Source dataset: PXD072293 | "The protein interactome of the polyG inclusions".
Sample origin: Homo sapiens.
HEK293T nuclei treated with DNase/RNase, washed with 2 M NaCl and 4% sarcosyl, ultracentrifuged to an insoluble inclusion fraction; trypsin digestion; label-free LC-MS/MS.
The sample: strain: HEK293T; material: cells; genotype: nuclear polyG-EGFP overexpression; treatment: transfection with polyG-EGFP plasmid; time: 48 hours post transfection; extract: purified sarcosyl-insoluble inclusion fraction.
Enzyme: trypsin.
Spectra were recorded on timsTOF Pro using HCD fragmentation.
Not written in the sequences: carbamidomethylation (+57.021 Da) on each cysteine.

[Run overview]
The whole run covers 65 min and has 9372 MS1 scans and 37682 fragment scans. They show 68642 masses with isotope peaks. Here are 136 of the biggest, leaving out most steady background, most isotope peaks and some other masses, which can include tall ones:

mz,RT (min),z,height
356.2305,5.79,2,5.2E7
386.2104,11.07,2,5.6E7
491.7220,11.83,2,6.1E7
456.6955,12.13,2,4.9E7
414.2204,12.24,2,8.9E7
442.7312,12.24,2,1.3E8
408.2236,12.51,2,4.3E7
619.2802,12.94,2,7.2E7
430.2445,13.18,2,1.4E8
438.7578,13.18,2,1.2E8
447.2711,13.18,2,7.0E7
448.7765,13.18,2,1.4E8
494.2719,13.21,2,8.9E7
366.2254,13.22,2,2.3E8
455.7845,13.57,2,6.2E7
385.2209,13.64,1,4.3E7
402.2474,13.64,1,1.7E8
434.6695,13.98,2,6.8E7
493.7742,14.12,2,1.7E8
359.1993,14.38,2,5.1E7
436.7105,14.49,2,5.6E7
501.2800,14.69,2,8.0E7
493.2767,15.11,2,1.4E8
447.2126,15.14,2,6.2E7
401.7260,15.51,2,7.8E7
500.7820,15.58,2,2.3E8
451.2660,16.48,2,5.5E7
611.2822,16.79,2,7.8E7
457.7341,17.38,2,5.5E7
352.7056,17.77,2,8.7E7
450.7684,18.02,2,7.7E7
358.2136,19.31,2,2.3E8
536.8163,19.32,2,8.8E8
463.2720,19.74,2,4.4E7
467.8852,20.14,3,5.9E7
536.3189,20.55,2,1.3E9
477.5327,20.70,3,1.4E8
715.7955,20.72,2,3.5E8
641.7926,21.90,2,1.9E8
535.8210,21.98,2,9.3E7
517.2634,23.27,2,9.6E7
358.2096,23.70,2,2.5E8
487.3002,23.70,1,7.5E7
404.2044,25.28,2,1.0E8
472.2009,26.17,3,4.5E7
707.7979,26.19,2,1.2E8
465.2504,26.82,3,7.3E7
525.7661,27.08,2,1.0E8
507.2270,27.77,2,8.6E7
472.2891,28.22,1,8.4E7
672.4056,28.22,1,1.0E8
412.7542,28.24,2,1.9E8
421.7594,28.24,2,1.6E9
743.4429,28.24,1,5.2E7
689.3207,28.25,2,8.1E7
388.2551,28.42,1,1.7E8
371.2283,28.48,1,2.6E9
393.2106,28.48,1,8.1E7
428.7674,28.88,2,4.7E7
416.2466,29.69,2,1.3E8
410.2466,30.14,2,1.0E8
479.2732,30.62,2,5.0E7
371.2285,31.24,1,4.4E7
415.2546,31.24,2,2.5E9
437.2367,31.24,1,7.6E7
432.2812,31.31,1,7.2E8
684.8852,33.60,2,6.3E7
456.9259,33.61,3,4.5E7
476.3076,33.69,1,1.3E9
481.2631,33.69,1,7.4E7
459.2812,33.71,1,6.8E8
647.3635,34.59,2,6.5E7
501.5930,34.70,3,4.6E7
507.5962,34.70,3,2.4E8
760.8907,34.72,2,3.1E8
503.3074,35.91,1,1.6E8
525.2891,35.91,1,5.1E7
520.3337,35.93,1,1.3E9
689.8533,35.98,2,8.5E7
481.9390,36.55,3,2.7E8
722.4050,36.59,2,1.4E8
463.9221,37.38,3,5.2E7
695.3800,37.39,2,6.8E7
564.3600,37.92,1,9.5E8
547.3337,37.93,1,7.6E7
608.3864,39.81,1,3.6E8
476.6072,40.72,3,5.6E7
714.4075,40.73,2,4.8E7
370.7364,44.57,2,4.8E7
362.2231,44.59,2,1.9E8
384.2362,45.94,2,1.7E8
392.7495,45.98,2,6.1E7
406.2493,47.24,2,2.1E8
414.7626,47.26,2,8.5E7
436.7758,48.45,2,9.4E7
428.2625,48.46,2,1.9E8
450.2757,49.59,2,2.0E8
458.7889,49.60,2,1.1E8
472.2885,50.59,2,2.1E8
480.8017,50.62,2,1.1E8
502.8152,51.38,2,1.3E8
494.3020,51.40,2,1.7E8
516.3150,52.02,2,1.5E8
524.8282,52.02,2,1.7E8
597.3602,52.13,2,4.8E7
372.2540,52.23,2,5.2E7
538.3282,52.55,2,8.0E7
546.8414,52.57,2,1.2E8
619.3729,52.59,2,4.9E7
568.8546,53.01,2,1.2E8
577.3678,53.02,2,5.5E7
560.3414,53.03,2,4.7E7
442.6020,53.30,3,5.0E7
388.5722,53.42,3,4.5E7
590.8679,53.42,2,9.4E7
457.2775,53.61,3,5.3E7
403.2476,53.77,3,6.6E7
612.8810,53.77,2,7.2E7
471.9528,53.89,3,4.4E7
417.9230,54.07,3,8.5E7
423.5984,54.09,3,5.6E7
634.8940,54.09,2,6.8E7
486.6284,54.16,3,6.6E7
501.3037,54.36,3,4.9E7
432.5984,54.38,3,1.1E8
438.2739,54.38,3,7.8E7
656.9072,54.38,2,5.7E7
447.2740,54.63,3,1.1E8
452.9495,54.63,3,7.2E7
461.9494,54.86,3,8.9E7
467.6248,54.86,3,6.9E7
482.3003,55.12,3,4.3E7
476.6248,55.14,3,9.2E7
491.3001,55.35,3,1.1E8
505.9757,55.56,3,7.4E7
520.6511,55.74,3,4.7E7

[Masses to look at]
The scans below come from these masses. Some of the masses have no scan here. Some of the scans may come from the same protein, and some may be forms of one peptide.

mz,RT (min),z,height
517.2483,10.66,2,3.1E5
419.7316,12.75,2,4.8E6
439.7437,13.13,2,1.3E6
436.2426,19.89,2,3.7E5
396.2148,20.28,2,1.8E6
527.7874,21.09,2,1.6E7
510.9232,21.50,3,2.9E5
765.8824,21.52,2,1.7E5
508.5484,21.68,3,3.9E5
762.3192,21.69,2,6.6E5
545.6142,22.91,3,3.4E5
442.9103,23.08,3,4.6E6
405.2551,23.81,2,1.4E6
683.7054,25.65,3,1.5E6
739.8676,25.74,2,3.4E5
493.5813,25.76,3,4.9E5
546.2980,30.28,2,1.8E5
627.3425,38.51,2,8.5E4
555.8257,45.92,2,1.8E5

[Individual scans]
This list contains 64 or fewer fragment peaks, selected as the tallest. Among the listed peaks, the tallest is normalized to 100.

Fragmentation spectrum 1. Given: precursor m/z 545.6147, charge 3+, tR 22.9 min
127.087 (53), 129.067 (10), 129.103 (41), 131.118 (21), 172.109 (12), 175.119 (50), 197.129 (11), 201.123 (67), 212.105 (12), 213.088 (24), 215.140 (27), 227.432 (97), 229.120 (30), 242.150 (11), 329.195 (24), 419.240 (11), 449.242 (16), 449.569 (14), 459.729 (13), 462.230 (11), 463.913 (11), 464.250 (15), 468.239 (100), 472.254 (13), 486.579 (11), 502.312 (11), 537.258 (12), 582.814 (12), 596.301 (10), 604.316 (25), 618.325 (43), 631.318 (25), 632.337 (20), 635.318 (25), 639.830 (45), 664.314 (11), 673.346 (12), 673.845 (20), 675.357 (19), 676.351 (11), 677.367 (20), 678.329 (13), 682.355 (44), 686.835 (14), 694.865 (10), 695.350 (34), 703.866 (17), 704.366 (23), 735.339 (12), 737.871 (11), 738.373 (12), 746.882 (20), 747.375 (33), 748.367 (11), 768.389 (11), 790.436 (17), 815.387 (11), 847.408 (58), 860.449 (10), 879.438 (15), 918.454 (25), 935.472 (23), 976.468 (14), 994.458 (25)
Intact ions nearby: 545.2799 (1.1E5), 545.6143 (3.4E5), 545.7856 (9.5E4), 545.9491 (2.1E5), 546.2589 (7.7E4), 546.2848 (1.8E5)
Fragment ions:
175.119,y(1)+
201.123,a(2)+
229.120,b(2)+
459.729,y(8)-NH3++
468.239,y(8)++
472.254,internal QATK[Carbamyl]
604.316,y(5)+
631.318,y(11)-NH3++
639.830,y(11)++
682.355,b(6)-H2O+
694.865,y(12)-H2O++
695.350,y(12)-NH3++
703.866,y(12)++
704.366,y(12)++ 13C
768.389,y(13)++
918.454,y(8)-NH3+
935.472,y(8)+
Likeliest peptide: VEQATK[Carbamyl]PSFESGRR
P(correct): 0.15
Competing matches: [Carbamyl]-VEQATKPSFESGRR 0.10
These differ only in where the modification sits.
Protein: RNA-binding motif protein, X chromosome (RBMX, P38159), if the peptide is right

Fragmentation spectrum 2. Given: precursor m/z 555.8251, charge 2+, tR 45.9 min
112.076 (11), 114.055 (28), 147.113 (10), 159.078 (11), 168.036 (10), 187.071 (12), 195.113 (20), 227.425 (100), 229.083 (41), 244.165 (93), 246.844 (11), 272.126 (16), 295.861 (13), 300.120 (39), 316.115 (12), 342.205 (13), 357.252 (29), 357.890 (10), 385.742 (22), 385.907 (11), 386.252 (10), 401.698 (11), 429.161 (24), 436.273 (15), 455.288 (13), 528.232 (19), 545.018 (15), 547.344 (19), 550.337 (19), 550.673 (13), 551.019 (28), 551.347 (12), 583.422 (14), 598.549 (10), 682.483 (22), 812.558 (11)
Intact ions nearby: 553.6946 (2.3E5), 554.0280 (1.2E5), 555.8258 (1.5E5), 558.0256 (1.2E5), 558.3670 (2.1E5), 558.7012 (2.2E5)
Fragment ions:
114.055,b(1)+
147.113,y(1)+
159.078,internal DA-CO
187.071,internal DA
229.083,b(2)+
244.165,y(2)+
272.126,a(3)+
300.120,b(3)+
316.115,internal DAE
342.205,internal EVI
357.252,y(3)+
429.161,b(4)+
455.288,internal EVII
528.232,b(5)+
583.422,y(5)+
682.483,y(6)+
Likeliest peptide: [Acetyl]-ADAEVIILPK
P(correct): 0.99
Protein: H/ACA ribonucleoprotein complex subunit DKC1 (DKC1, O60832)

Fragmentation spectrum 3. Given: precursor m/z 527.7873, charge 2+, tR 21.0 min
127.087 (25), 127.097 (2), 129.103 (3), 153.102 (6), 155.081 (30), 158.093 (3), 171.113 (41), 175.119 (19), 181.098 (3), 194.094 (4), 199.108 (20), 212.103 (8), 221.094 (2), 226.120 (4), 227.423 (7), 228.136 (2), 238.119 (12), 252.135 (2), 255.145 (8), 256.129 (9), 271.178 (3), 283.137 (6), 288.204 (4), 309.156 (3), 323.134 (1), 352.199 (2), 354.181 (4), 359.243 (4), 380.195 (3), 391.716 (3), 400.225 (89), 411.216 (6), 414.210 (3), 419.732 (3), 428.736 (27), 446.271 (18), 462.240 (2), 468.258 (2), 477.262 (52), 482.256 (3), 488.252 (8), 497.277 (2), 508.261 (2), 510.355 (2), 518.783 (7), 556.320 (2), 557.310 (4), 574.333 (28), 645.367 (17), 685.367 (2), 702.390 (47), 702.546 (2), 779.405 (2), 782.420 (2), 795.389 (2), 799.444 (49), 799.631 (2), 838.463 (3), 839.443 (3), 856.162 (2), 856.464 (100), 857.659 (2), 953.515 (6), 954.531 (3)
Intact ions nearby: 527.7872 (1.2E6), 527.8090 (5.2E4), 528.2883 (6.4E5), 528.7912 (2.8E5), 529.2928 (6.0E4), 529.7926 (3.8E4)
Fragment ions:
127.087,internal PG-CO
155.081,internal PG
158.093,y(1)-NH3+
171.113,a(2)+
175.119,y(1)+
181.098,b(2)-H2O+
199.108,b(2)+
212.103,internal GPG
226.120,internal PGA
228.136,a(3)+
238.119,b(3)-H2O+
252.135,internal PGP
256.129,b(3)+
271.178,y(2)-NH3+
288.204,y(2)+
309.156,internal PGPG
359.243,y(3)+
380.195,internal PGPGA
391.716,y(8)-NH3++
400.225,y(8)++
419.732,y(9)-H2O++
428.736,y(9)++
446.271,y(4)+
468.258,y(10)-H2O++
477.262,y(10)++
518.783,prec-H2O++
556.320,y(5)-H2O+
557.310,y(5)-NH3+
574.333,y(5)+
645.367,y(6)+
685.367,y(7)-NH3+
702.390,y(7)+
782.420,y(8)-NH3+
799.444,y(8)+
838.463,y(9)-H2O+
839.443,y(9)-NH3+
856.464,y(9)+
953.515,y(10)+
Likeliest peptide: TPGPGAQSALR
P(correct): 0.99
Protein: Small ribosomal subunit protein uS11 (RPS14, P62263)

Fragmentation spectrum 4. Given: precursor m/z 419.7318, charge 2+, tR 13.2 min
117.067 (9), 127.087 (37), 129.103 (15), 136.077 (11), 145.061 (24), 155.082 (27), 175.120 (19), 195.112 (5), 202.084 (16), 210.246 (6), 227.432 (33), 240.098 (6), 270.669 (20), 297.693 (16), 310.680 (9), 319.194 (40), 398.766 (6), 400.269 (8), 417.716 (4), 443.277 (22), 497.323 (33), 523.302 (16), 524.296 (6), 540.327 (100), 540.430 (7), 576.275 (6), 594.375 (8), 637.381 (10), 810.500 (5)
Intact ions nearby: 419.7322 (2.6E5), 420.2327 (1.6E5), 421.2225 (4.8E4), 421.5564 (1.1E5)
Fragment ions:
117.067,a(2)+
127.087,internal GP-CO
145.061,b(2)+
155.082,internal GP
175.120,y(1)+
195.112,internal PP
202.084,b(3)+
270.669,y(4)++
310.680,y(5)-NH3++
319.194,y(5)++
443.277,y(3)+
523.302,y(4)-NH3+
540.327,y(4)+
637.381,y(5)+
Likeliest peptide: SGGPPPK[Carbamyl]R
P(correct): 0.85
Protein: RNA-binding motif protein, X chromosome (RBMX, P38159)

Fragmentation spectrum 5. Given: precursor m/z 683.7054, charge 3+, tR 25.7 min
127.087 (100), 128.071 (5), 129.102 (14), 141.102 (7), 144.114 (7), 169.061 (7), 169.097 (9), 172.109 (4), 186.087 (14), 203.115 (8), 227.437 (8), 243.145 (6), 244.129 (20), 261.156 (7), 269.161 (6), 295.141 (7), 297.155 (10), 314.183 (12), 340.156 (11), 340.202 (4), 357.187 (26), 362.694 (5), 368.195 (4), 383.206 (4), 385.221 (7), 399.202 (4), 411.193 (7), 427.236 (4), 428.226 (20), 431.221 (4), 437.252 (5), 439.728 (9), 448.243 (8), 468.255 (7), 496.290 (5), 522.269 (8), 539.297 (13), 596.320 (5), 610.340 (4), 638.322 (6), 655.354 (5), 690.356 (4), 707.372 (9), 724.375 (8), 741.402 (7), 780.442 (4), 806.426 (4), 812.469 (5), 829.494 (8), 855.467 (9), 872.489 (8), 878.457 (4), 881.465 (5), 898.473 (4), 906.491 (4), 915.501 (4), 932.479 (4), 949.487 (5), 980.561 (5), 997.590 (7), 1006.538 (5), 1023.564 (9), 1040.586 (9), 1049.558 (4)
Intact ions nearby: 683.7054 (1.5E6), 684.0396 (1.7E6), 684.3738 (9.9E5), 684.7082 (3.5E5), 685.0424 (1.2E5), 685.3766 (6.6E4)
Fragment ions:
522.269,b(5)+
878.457,b(8)-H2O+
Likeliest peptide: QQPPAVQFVPPLPEWKTS
P(correct): 0.50
Protein: Lysine-specific histone demethylase 1A (KDM1A, O60341), if the peptide is right

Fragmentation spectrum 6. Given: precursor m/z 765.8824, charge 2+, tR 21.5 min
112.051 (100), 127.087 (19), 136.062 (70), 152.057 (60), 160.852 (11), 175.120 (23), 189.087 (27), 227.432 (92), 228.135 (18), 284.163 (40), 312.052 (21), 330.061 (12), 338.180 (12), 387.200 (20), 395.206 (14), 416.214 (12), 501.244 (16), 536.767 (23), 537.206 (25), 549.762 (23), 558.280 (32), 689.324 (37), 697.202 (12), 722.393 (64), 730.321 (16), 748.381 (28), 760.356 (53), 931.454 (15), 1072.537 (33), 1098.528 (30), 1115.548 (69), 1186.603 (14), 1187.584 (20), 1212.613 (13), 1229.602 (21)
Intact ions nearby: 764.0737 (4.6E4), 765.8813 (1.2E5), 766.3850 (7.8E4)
Fragment ions:
175.120,y(1)+
189.087,b(2)+
284.163,b(3)-H2O+
387.200,y(3)+
416.214,b(4)+
501.244,y(4)+
549.762,y(10)-NH3++
558.280,y(10)++
689.324,y(6)+
760.356,y(7)+
931.454,y(8)+
1098.528,y(10)-NH3+
1115.548,y(10)+
1229.602,y(11)+
Likeliest peptide: STINPSK[Carbamyl]ASTNPDR
P(correct): 0.90
Protein: Nucleolar GTP-binding protein 2 (GNL2, Q13823)

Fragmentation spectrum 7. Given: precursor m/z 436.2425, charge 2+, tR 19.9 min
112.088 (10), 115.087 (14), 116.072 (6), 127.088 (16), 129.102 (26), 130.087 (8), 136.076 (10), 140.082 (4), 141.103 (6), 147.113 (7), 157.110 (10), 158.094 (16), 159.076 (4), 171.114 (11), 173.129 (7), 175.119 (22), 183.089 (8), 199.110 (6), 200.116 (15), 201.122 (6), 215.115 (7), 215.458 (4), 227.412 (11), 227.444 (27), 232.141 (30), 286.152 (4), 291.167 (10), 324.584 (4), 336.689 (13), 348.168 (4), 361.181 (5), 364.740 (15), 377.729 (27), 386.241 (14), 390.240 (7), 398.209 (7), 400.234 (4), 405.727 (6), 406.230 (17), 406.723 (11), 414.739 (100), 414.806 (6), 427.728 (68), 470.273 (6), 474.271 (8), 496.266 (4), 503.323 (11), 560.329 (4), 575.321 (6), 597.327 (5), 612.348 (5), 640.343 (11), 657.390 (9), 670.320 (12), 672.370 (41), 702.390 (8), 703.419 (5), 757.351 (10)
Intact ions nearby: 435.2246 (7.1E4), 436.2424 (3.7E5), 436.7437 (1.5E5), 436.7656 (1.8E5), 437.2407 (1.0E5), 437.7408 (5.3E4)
Fragment ions:
112.088,imm. R-NH3
157.110,y(1)-H2O+
158.094,y(1)-NH3+
175.119,y(1)+
200.116,b(1)+
215.115,y(2)-NH3+
232.141,y(2)+
336.689,y(6)++
361.181,y(3)+
398.209,b(3)+
427.728,prec-NH3++
474.271,y(4)+
575.321,y(5)+
612.348,a(5)+
640.343,b(5)+
672.370,y(6)+
Likeliest peptide: [Carbamyl]-RPTLEGR
P(correct): 0.90
Protein: Midasin (MDN1, Q9NU22)

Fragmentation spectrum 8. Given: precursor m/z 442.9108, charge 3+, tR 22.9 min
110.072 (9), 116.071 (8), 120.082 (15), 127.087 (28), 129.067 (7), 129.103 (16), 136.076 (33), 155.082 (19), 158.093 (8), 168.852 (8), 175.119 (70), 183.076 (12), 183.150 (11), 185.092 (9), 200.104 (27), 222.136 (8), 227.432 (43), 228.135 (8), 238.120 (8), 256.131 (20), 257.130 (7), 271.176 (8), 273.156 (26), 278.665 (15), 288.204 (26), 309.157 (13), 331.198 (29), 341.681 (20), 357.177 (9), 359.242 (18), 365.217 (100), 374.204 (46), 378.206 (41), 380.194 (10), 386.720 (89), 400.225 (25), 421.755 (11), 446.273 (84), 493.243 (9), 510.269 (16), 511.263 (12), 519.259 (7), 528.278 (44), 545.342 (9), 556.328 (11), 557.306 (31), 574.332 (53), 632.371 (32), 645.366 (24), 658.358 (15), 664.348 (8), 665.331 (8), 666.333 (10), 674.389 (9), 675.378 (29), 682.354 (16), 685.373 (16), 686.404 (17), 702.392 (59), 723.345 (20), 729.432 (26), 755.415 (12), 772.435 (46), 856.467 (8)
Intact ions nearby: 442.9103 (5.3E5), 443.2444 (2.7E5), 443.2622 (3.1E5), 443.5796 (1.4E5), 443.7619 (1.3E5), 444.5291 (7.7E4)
Relative to scan 3, this peptide measures about 272.15 Da heavier. The peaks in common include that scan's y(2)+, y(3)+, y(4)+, y(5)+, y(6)+, y(7)+, y(8)++ and y(9)+. Moved by the same mass: scan 3's b(3)+ to 528.278 (b(5)+ here).
Fragment ions:
127.087,internal PG-CO
129.067,internal GA
155.082,internal PG
158.093,y(1)-NH3+
175.119,y(1)+
200.104,internal AQ
256.131,b(2)-NH3+
271.176,y(2)-NH3+
273.156,b(2)+
278.665,y(5)-H2O++
288.204,y(2)+
309.157,internal PGPG
341.681,b(7)++
357.177,b(3)-NH3+
359.242,y(3)+
374.204,b(3)+
380.194,internal PGPGA
400.225,y(8)++
446.273,y(4)+
510.269,b(5)-H2O+
511.263,b(11)-H2O++
528.278,b(5)+
557.306,y(5)-NH3+
574.332,y(5)+
645.366,y(6)+
664.348,b(7)-H2O+
665.331,b(7)-NH3+
682.354,b(7)+
702.392,y(7)+
856.467,y(9)+
Likeliest peptide: [Carbamyl]-TKTPGPGAQSALR
P(correct): 0.80
Competing matches: TK[Carbamyl]TPGPGAQSALR 0.10
These differ only in where the modification sits.
Protein: Small ribosomal subunit protein uS11 (RPS14, P62263)

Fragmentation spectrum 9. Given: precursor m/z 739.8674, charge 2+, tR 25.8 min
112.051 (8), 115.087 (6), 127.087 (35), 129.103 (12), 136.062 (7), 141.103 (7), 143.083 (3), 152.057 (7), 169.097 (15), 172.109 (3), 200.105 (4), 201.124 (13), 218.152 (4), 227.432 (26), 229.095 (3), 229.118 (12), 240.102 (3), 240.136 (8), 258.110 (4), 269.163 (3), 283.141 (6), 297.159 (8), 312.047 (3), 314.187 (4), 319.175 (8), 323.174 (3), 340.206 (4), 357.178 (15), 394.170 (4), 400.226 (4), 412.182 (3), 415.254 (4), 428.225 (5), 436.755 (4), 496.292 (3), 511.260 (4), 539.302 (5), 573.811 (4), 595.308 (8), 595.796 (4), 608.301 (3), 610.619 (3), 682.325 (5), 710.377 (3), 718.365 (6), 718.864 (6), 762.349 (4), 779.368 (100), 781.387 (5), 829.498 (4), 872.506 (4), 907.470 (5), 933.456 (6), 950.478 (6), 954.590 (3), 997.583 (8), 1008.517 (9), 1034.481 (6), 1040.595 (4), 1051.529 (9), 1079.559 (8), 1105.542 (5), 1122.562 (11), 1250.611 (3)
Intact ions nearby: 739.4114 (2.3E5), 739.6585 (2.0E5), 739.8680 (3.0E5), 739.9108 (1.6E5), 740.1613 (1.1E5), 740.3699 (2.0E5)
Fragment ions:
172.109,internal QA-CO
200.105,internal QA
201.124,a(2)+
229.118,b(2)+
240.102,internal EQ-H2O
258.110,internal EQ
269.163,internal K[Carbamyl]P
319.175,y(3)+
357.178,b(3)+
428.225,b(4)+
511.260,b(5)-H2O+
682.325,y(6)+
762.349,y(7)-NH3+
779.368,y(7)+
933.456,y(8)-NH3+
950.478,y(8)+
1034.481,y(9)-NH3+
1051.529,y(9)+
1105.542,y(10)-NH3+
1122.562,y(10)+
1250.611,y(11)+
Likeliest peptide: VEQATK[Carbamyl]PSFESGR
P(correct): 0.90
Protein: RNA-binding motif protein, X chromosome (RBMX, P38159)

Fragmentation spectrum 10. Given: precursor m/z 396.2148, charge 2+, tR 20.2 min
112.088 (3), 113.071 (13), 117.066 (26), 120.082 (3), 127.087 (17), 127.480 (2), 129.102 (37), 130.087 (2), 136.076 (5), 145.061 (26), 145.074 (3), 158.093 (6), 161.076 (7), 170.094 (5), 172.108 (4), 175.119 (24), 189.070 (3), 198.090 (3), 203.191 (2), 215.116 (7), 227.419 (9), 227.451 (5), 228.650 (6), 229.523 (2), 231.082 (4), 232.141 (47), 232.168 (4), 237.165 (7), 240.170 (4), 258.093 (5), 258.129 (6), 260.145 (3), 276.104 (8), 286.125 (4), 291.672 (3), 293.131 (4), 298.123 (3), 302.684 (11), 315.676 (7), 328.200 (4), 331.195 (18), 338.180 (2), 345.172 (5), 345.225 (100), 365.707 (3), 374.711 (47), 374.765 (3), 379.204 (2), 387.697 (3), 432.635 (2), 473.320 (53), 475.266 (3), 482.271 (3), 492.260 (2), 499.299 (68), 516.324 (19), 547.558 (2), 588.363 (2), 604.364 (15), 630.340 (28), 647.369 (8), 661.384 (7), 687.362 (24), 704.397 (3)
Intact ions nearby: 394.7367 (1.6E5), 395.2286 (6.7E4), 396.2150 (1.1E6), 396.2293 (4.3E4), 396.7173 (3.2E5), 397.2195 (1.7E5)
Fragment ions:
112.088,imm. R-NH3
117.066,a(2)+
145.061,b(2)+
158.093,y(1)-NH3+
161.076,internal GM-CO
175.119,y(1)+
189.070,internal GM
215.116,y(2)-NH3+
232.141,y(2)+
258.093,b(3)-H2O+
276.104,b(3)+
315.676,y(5)-NH3++
328.200,y(3)-NH3+
345.225,y(3)+
387.697,prec-NH3++
499.299,y(4)-NH3+
516.324,y(4)+
630.340,y(5)-NH3+
647.369,y(5)+
687.362,y(6)-NH3+
704.397,y(6)+
Likeliest peptide: SGMK[Carbamyl]IGR
P(correct): 0.45
Competing matches: [Carbamyl]-SGMKIGR 0.40
These differ only in where the modification sits.
Protein: Small ribosomal subunit protein uS11 (RPS14, P62263)

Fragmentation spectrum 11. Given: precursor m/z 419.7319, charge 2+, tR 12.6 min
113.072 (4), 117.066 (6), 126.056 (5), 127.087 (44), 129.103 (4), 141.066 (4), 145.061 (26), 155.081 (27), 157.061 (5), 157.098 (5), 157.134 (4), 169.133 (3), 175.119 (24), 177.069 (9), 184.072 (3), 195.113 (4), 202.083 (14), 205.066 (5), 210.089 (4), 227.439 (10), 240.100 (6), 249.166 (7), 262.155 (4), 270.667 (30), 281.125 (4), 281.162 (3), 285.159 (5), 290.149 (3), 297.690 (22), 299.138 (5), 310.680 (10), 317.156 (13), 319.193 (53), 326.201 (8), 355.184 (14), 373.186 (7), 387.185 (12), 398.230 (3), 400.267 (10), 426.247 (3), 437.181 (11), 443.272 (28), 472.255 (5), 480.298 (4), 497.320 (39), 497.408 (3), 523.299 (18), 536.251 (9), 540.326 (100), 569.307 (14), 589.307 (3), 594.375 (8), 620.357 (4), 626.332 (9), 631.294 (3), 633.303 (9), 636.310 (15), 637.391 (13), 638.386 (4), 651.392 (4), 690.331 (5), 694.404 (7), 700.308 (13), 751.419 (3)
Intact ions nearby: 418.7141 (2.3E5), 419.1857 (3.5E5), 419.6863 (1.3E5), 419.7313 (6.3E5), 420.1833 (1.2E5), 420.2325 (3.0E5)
Same precursor as scan 4. The peaks in common include scan 4's b(2)+, b(3)+, y(1)+, y(3)+, y(4)+, y(4)++ and y(5)++.
Fragment ions:
117.066,a(2)+
127.087,internal GP-CO
145.061,b(2)+
155.081,internal GP
175.119,y(1)+
184.072,b(3)-H2O+
195.113,internal PP
202.083,b(3)+
262.155,y(4)-NH3++
270.667,y(4)++
281.125,b(4)-H2O+
299.138,b(4)+
310.680,y(5)-NH3++
319.193,y(5)++
426.247,y(3)-NH3+
443.272,y(3)+
523.299,y(4)-NH3+
540.326,y(4)+
620.357,y(5)-NH3+
694.404,y(6)+
751.419,y(7)+
Likeliest peptide: SGGPPPK[Carbamyl]R
P(correct): 0.90
Protein: RNA-binding motif protein, X chromosome (RBMX, P38159)

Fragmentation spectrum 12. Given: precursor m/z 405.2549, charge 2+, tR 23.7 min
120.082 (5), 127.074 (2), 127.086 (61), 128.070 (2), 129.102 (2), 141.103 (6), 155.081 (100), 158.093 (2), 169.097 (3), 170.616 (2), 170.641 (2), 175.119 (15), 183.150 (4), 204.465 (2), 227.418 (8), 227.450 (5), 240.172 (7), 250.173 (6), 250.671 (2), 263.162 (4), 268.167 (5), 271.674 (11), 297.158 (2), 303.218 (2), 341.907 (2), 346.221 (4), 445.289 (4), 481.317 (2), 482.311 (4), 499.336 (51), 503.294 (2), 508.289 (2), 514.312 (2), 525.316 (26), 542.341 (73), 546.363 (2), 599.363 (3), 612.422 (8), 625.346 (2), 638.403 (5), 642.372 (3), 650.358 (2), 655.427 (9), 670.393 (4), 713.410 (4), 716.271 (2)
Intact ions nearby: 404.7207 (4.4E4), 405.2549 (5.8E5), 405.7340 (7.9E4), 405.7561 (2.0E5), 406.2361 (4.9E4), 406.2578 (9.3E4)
Fragment ions:
127.086,a(2)+
155.081,b(2)+
158.093,y(1)-NH3+
175.119,y(1)+
240.172,a(3)+
263.162,y(4)-NH3++
268.167,b(3)+
271.674,y(4)++
346.221,y(2)+
445.289,y(3)+
481.317,internal LPVK[Carbamyl]
525.316,y(4)-NH3+
542.341,y(4)+
638.403,y(5)-NH3+
655.427,y(5)+
Likeliest peptide: GPLPVK[Carbamyl]R
P(correct): 0.90
Protein: RNA-binding motif protein, X chromosome (RBMX, P38159) (or a close relative)

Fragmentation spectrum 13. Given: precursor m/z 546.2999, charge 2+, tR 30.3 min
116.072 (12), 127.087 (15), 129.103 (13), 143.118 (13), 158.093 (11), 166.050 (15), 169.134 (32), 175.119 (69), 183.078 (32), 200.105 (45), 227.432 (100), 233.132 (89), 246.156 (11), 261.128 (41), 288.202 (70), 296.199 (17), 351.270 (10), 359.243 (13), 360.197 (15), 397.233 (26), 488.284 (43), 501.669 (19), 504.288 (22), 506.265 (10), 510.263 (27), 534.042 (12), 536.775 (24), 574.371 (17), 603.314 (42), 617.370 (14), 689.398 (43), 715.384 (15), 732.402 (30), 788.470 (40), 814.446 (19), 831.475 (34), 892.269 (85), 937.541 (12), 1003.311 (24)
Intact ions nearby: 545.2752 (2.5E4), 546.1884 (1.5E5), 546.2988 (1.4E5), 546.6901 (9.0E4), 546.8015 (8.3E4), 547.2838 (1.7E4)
Fragment ions:
158.093,y(1)-NH3+
175.119,y(1)+
233.132,a(2)+
261.128,b(2)+
296.199,b(3)-CH4SO+
360.197,b(3)+
504.288,y(4)+
617.370,y(5)+
715.384,y(6)-NH3+
732.402,y(6)+
814.446,y(7)-NH3+
831.475,y(7)+
Likeliest peptide: M[Oxidation]LVDLAK[Carbamyl]SR
P(correct): 0.85
Protein: Glucose-6-phosphate isomerase (GPI, P06744)

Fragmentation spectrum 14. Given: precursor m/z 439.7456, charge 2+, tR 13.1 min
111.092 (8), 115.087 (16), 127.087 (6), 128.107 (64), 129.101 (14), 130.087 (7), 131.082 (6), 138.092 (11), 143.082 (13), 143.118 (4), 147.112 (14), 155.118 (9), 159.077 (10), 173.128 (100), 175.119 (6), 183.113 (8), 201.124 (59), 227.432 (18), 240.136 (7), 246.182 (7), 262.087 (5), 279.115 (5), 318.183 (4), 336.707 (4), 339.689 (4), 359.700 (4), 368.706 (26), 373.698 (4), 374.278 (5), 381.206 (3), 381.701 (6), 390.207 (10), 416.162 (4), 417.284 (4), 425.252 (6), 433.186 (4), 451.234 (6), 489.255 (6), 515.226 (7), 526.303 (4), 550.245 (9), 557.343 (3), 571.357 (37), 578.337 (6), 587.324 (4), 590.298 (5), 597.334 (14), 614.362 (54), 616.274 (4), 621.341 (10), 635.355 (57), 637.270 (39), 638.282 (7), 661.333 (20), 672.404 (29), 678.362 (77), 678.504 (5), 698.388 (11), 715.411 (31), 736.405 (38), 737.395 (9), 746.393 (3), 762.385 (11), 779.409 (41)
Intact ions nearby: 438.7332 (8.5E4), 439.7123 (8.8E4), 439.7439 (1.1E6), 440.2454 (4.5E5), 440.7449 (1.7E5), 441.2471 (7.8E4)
Fragment ions:
129.101,y(1)-H2O+
130.087,y(1)-NH3+
147.112,y(1)+
173.128,a(2)+
183.113,b(2)-H2O+
201.124,b(2)+
240.136,b(3)-H2O+
246.182,y(2)+
262.087,internal GGM[Oxidation]
339.689,y(6)++
381.206,y(7)-H2O++
381.701,y(7)-NH3++
390.207,y(7)++
417.284,y(3)+
433.186,internal GGM[Oxidation]K[Carbamyl]
557.343,y(5)-CH4SO+
614.362,y(6)-CH4SO+
616.274,b(6)-NH3+
621.341,y(5)+
661.333,y(6)-NH3+
678.362,y(6)+
715.411,y(7)-CH4SO+
762.385,y(7)-NH3+
779.409,y(7)+
Likeliest peptide: VTGGM[Oxidation]K[Carbamyl]VK
P(correct): 0.90
Protein: Small ribosomal subunit protein uS11 (RPS14, P62263)

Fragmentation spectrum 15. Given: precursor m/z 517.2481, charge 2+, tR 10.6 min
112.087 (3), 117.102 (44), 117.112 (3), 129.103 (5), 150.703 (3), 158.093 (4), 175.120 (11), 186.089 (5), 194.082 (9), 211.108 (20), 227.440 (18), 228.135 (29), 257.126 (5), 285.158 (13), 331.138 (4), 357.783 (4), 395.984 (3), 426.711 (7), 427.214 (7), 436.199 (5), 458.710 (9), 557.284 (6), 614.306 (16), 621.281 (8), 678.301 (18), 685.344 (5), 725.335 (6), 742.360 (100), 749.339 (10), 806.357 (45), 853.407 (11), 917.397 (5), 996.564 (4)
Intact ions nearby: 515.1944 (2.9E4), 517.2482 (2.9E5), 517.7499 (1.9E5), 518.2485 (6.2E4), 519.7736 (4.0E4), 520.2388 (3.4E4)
Fragment ions:
112.087,imm. R-NH3
158.093,y(1)-NH3+
175.120,y(1)+
186.089,internal GAG
211.108,b(2)-NH3+
228.135,b(2)+
257.126,internal QGA
285.158,b(3)+
331.138,y(6)-NH3++
436.199,y(3)+
557.284,y(5)-CH4SO+
614.306,y(6)-CH4SO+
621.281,y(5)+
678.301,y(6)+
685.344,y(7)-CH4SO+
742.360,y(8)-CH4SO+
749.339,y(7)+
806.357,y(8)+
917.397,y(9)-NH3+
Likeliest peptide: VQGAGGQNM[Oxidation]R
P(correct): 0.99
Protein: Nucleolar GTP-binding protein 2 (GNL2, Q13823)

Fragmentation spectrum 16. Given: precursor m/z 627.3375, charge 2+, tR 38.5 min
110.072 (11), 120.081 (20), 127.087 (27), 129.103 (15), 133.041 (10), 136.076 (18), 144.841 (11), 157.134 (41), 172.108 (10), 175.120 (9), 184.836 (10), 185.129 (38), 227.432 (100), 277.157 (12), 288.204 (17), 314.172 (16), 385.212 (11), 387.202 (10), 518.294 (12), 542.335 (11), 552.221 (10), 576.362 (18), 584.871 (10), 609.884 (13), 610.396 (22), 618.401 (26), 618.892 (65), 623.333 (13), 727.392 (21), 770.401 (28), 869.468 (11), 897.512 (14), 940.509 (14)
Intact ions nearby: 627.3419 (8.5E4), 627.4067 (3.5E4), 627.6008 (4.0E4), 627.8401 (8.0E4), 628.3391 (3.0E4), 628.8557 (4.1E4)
Fragment ions:
120.081,imm. F
136.076,imm. Y
157.134,a(2)+
175.120,y(1)+
185.129,b(2)+
314.172,b(3)+
385.212,b(4)+
623.333,y(5)+
770.401,y(6)+
869.468,y(7)+
940.509,y(8)+
Likeliest peptide: ALEAVFGK[Carbamyl]YGR
P(correct): 0.85
Protein: RNA-binding motif protein, X chromosome (RBMX, P38159)

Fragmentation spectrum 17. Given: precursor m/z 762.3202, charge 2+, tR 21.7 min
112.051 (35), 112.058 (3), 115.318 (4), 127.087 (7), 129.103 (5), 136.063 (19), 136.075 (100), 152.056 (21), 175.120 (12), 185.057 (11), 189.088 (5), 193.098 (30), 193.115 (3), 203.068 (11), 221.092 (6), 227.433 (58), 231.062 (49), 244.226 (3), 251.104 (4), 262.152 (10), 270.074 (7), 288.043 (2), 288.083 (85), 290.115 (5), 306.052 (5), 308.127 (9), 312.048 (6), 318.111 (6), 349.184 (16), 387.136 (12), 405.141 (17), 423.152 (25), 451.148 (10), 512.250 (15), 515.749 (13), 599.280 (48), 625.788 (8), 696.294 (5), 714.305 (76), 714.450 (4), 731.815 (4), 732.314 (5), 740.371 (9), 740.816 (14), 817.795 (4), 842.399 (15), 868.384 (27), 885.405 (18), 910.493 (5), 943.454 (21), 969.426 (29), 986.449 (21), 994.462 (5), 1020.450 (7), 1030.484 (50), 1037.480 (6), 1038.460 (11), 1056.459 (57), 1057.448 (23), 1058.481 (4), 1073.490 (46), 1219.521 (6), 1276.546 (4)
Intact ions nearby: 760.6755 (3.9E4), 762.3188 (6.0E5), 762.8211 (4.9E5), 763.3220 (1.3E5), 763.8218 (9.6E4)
Fragment ions:
136.075,imm. Y
175.120,y(1)+
189.088,internal ST
193.098,internal GY-CO
203.068,a(2)+
221.092,internal GY
231.062,b(2)+
251.104,internal YS
262.152,y(2)+
270.074,b(3)-H2O+
288.083,b(3)+
290.115,internal GYS-H2O
308.127,internal GYS
349.184,y(3)+
423.152,a(4)+
451.148,b(4)+
512.250,y(4)+
599.280,y(5)+
696.294,y(6)-H2O+
714.305,y(6)+
868.384,y(7)-NH3+
885.405,y(7)+
969.426,y(8)-NH3+
986.449,y(8)+
1056.459,y(9)-NH3+
1073.490,y(9)+
1219.521,y(10)-NH3+
1276.546,y(11)-NH3+
Likeliest peptide: DDGYSTK[Carbamyl]DSYSSR
P(correct): 0.90
Protein: RNA-binding motif protein, X chromosome (RBMX, P38159) (or a close relative)

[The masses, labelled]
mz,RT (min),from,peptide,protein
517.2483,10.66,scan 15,VQGAGGQNM[Oxidation]R,GNL2
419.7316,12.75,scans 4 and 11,SGGPPPK[Carbamyl]R,RBMX
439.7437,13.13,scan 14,VTGGM[Oxidation]K[Carbamyl]VK,RPS14
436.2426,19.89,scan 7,[Carbamyl]-RPTLEGR,MDN1
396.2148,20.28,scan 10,SGMK[Carbamyl]IGR (site uncertain),RPS14
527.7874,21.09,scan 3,TPGPGAQSALR,RPS14
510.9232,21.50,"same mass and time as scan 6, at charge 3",STINPSK[Carbamyl]ASTNPDR,GNL2
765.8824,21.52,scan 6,STINPSK[Carbamyl]ASTNPDR,GNL2
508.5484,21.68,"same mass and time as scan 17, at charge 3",DDGYSTK[Carbamyl]DSYSSR,RBMX (or a close relative)
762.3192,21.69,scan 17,DDGYSTK[Carbamyl]DSYSSR,RBMX (or a close relative)
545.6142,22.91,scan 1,VEQATK[Carbamyl]PSFESGRR (only a guess),"RBMX, if the peptide is right"
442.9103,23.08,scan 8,[Carbamyl]-TKTPGPGAQSALR (site uncertain),RPS14
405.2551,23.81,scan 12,GPLPVK[Carbamyl]R,RBMX (or a close relative)
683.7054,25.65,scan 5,QQPPAVQFVPPLPEWKTS (only a guess),"KDM1A, if the peptide is right"
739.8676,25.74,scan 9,VEQATK[Carbamyl]PSFESGR,RBMX
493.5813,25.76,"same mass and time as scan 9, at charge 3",VEQATK[Carbamyl]PSFESGR,RBMX
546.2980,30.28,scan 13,M[Oxidation]LVDLAK[Carbamyl]SR,GPI
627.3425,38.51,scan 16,ALEAVFGK[Carbamyl]YGR,RBMX
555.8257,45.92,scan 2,[Acetyl]-ADAEVIILPK,DKC1

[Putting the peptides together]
- Scans 3, 8, 10 and 14: 4 peptides of Small ribosomal subunit protein uS11 (RPS14, P62263). These scans cover residues 56-63, 105-117 and 122-128 of its 151 residues.
- Scans 4, 9, 11, 12, 16 and 17: 5 peptides of RNA-binding motif protein, X chromosome (RBMX, P38159). These scans cover residues 23-33, 81-93, 145-151, 157-164 and 211-223 of its 391 residues. 2 of the peptides could also come from a close relative. Scan 1 may belong here too.
- Scans 6 and 15: 2 peptides of Nucleolar GTP-binding protein 2 (GNL2, Q13823). These scans cover residues 10-33 of its 731 residues.